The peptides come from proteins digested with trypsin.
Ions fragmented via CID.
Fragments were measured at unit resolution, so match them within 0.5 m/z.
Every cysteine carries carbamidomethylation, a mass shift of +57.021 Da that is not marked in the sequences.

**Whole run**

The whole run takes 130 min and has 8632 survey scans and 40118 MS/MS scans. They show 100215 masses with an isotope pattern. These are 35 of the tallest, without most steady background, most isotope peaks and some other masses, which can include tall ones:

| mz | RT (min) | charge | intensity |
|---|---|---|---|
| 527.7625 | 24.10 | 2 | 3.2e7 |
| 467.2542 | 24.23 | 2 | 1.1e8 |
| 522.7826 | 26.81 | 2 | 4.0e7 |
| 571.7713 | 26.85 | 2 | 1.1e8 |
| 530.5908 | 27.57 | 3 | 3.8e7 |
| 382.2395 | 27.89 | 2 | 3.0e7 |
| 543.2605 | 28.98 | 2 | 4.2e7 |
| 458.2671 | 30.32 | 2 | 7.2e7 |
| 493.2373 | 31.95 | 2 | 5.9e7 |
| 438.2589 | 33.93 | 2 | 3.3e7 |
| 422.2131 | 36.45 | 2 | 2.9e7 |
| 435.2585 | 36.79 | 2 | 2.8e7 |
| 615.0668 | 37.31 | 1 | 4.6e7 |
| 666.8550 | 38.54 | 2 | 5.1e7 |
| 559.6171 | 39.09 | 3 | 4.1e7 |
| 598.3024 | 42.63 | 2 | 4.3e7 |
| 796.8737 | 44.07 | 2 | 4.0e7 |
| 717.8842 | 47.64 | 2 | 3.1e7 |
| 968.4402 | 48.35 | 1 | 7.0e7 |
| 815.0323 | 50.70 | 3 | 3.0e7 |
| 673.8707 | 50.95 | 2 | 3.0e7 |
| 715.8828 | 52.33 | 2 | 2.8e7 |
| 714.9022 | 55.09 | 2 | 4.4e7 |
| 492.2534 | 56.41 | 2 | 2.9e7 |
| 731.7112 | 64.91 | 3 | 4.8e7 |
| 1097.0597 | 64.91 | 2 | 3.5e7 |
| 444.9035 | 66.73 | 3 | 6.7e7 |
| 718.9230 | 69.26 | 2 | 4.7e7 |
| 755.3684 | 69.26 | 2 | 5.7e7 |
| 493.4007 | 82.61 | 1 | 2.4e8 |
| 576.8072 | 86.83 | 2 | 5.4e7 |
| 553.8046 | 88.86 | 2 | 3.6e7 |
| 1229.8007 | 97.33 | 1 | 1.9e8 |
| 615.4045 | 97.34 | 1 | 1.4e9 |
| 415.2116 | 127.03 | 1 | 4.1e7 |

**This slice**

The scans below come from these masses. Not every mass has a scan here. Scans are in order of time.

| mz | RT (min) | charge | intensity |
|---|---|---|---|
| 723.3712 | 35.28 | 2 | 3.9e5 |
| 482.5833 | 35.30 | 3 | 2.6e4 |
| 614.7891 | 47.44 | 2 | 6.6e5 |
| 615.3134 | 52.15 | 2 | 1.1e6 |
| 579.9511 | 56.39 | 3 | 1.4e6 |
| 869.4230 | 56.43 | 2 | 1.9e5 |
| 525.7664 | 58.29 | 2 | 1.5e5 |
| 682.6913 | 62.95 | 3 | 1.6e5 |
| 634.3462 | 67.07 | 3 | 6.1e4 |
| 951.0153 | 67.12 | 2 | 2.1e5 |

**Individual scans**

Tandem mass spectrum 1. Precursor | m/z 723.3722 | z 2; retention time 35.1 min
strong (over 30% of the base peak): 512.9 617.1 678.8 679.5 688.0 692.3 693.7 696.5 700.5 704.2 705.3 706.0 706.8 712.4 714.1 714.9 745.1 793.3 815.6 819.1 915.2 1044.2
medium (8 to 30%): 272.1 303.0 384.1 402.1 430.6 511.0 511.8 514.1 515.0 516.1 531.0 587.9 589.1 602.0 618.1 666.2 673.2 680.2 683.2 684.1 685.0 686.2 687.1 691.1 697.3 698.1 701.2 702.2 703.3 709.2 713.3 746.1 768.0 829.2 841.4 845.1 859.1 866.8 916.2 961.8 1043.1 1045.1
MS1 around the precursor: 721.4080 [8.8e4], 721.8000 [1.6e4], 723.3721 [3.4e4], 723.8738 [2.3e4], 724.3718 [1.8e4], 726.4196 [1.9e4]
Fragment ions: 303.0 (y2); 516.1 (y4); 617.1 (y5); 745.1 (y6); 915.2 (y8); 1044.2 (y9); 666.2 (y12++); 531.0 (b5); 587.9 (b6); 701.2 (b7); 829.2 (b8); 683.2 (b7-H2O); 673.2 (a7); 384.1 (y3-H2O or b4-H2O); 402.1 (y3 or b4); 714.1 (prec-H2O++); 618.1 (y5 isotope); 746.1 (y6 isotope); 916.2 (y8 isotope); 1045.1 (y9 isotope)
Best match: NSSLEGLQTNVQR
Conf.: confident, 99%

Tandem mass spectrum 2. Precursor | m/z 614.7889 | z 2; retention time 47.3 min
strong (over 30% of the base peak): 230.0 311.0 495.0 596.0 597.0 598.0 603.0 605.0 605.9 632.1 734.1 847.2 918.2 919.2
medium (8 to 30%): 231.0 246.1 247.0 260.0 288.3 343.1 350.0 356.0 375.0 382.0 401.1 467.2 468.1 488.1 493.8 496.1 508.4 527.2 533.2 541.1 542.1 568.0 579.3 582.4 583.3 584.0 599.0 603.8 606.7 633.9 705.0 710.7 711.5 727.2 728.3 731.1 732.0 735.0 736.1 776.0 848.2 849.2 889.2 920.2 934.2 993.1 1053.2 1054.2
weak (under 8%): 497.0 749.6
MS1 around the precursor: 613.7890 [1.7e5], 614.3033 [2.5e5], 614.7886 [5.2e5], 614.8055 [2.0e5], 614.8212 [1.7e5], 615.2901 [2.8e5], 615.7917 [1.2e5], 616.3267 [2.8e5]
Fragment ions: 246.1 (y2); 375.0 (y3); 488.1 (y4); 603.0 (y5); 734.1 (y6); 847.2 (y7); 918.2 (y8); 533.2 (y9++); 311.0 (b2); 382.0 (b3); 495.0 (b4); 605.9 (prec-H2O++); 496.1 (b4 isotope); 735.0 (y6 isotope); 848.2 (y7 isotope); 919.2 (y8 isotope)
Best match: YM[+15.9949]AIMDLEAR
Conf.: confident, 99%

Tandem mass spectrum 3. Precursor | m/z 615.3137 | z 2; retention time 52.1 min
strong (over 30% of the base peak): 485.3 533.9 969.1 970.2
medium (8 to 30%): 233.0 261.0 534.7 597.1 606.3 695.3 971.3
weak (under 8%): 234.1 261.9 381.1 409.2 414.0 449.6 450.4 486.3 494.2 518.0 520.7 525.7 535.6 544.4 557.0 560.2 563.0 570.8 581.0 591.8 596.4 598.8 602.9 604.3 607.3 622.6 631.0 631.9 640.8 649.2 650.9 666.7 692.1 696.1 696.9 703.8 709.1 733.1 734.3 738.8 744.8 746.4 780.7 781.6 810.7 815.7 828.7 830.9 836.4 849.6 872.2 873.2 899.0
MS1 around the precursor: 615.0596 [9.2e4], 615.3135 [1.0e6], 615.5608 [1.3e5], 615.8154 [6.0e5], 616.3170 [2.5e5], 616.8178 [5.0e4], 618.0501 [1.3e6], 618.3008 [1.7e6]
Fragment ions: 581.0 (y5); 709.1 (y6); 872.2 (y7); 969.1 (y8); 485.3 (y8++); 533.9 (y9++); 261.0 (b2); 563.0 (y5-H2O); 631.0 (b5-H2O); 233.0 (a2); 606.3 (prec-H2O++); 970.2 (y8 isotope)
Best match: YPPYQSIFSK
Conf.: fairly confident, 95%

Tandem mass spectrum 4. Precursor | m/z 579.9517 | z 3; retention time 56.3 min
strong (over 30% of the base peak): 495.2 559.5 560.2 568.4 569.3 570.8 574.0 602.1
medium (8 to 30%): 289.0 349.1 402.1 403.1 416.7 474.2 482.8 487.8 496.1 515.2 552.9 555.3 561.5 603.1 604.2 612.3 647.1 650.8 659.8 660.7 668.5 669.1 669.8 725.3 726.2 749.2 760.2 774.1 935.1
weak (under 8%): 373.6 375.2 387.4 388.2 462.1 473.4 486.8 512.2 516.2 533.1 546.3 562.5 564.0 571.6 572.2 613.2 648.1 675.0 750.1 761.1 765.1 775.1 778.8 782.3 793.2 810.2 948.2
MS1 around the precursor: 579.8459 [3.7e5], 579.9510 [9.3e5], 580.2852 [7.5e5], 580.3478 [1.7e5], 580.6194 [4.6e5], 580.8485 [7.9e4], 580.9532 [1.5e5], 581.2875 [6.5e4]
Fragment ions: 289.0 (y2); 402.1 (y3); 515.2 (y4); 602.1 (y5); 749.2 (y6); 482.8 (y8++); 675.0 (b6); 774.1 (b7); 387.4 (b7++); 495.2 (b9++); 568.4 (b10++); 612.3 (b11++); 669.1 (b12++); 725.3 (b13++); 782.3 (b14++); 416.7 (y7-H2O++); 559.5 (b10-H2O++); 659.8 (b12-H2O++); 647.1 (a6); 574.0 (prec-H2O+++); 403.1 (y3 isotope); 516.2 (y4 isotope); 750.1 (y6 isotope); 775.1 (b7 isotope)
Best match: HM[+15.9949]EGFGVNTFSLINR
Conf.: confident, 99%

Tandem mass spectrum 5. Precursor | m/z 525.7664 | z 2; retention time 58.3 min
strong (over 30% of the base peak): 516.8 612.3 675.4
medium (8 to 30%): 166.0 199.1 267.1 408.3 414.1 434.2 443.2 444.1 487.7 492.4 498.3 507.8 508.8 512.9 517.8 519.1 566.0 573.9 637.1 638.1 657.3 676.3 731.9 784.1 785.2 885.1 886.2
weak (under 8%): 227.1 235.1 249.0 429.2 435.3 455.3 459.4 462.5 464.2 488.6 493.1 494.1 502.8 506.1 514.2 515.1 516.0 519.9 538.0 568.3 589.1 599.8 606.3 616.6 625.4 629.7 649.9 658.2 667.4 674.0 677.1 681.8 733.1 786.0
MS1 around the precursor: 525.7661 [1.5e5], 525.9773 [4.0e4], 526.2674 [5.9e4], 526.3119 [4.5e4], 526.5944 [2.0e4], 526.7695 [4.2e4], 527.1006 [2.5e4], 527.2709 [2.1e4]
Fragment ions: 166.0 (y1); 267.1 (y2); 414.1 (y3); 512.9 (y4); 612.3 (y5); 538.0 (b5); 637.1 (b6); 784.1 (b7); 885.1 (b8); 443.2 (b8++); 516.8 (prec-H2O++); 638.1 (b6 isotope); 785.2 (b7 isotope); 886.2 (b8 isotope)
Best match: VHDSVVFTF
Conf.: fairly confident, 90%

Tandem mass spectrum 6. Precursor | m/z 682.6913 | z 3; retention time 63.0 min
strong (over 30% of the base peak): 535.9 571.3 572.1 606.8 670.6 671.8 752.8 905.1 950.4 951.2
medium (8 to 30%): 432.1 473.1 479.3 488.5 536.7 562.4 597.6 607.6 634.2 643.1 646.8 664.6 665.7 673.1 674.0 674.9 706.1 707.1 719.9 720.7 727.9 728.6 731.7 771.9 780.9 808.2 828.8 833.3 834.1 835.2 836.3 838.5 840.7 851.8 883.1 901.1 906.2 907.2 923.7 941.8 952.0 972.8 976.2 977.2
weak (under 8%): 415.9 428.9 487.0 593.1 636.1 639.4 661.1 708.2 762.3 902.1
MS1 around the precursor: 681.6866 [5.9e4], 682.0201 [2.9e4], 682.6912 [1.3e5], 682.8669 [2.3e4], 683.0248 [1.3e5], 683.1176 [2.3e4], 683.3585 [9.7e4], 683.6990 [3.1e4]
Fragment ions: 432.1 (y3); 706.1 (y5); 834.1 (y6); 905.1 (y7); 976.2 (y8); 488.5 (y8++); 479.3 (b8++); 535.9 (b9++); 571.3 (b10++); 606.8 (b11++); 670.6 (b12++); 727.9 (b13++); 950.4 (b16++); 835.2 (y6 isotope); 906.2 (y7 isotope)
Best match: SLLRPDFQIAAQNCWVK
Conf.: confident, 99%

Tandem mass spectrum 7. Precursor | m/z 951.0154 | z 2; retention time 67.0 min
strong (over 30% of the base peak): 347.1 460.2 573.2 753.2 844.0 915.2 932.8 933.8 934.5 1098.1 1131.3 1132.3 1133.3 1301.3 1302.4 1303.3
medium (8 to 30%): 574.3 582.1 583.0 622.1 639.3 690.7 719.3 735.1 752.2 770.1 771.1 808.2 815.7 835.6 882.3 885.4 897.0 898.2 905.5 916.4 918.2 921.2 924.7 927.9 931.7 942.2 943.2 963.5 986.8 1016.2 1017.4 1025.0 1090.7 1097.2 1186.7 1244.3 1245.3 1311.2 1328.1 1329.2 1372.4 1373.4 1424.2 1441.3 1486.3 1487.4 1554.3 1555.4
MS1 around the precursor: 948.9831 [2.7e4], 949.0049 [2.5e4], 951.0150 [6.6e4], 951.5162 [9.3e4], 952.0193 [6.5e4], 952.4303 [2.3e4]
Fragment ions: 347.1 (y3); 460.2 (y4); 573.2 (y5); 915.2 (y8); 1016.2 (y9); 1131.3 (y10); 1244.3 (y11); 1301.3 (y12); 1372.4 (y13); 1486.3 (y14); 808.2 (y15++); 844.0 (y16++); 770.1 (b8); 1328.1 (b13); 1441.3 (b14); 1554.3 (b15); 898.2 (y8-NH3); 582.1 (b6-H2O); 583.0 (b6-NH3); 752.2 (b8-H2O); 753.2 (b8-NH3); 1097.2 (b11-NH3); 1311.2 (b13-NH3); 574.3 (y5 isotope); 771.1 (b8 isotope); 916.4 (y8 isotope); 1017.4 (y9 isotope); 1132.3 (y10 isotope); 1245.3 (y11 isotope); 1302.4 (y12 isotope); 1329.2 (b13 isotope); 1373.4 (y13 isotope); 1555.4 (b15 isotope)
Best match: TLAENAGLDTQDVIISLK
Conf.: confident, 99%

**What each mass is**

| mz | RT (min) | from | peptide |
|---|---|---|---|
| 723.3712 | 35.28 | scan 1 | NSSLEGLQTNVQR |
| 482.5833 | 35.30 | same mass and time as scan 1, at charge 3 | NSSLEGLQTNVQR |
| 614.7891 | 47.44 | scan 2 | YM[+15.9949]AIMDLEAR |
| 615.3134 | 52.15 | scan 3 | YPPYQSIFSK |
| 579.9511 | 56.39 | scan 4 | HM[+15.9949]EGFGVNTFSLINR |
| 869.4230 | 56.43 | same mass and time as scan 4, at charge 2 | HM[+15.9949]EGFGVNTFSLINR |
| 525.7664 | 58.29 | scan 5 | VHDSVVFTF |
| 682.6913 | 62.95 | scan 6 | SLLRPDFQIAAQNCWVK |
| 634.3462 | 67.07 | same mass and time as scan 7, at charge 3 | TLAENAGLDTQDVIISLK |
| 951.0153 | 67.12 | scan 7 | TLAENAGLDTQDVIISLK |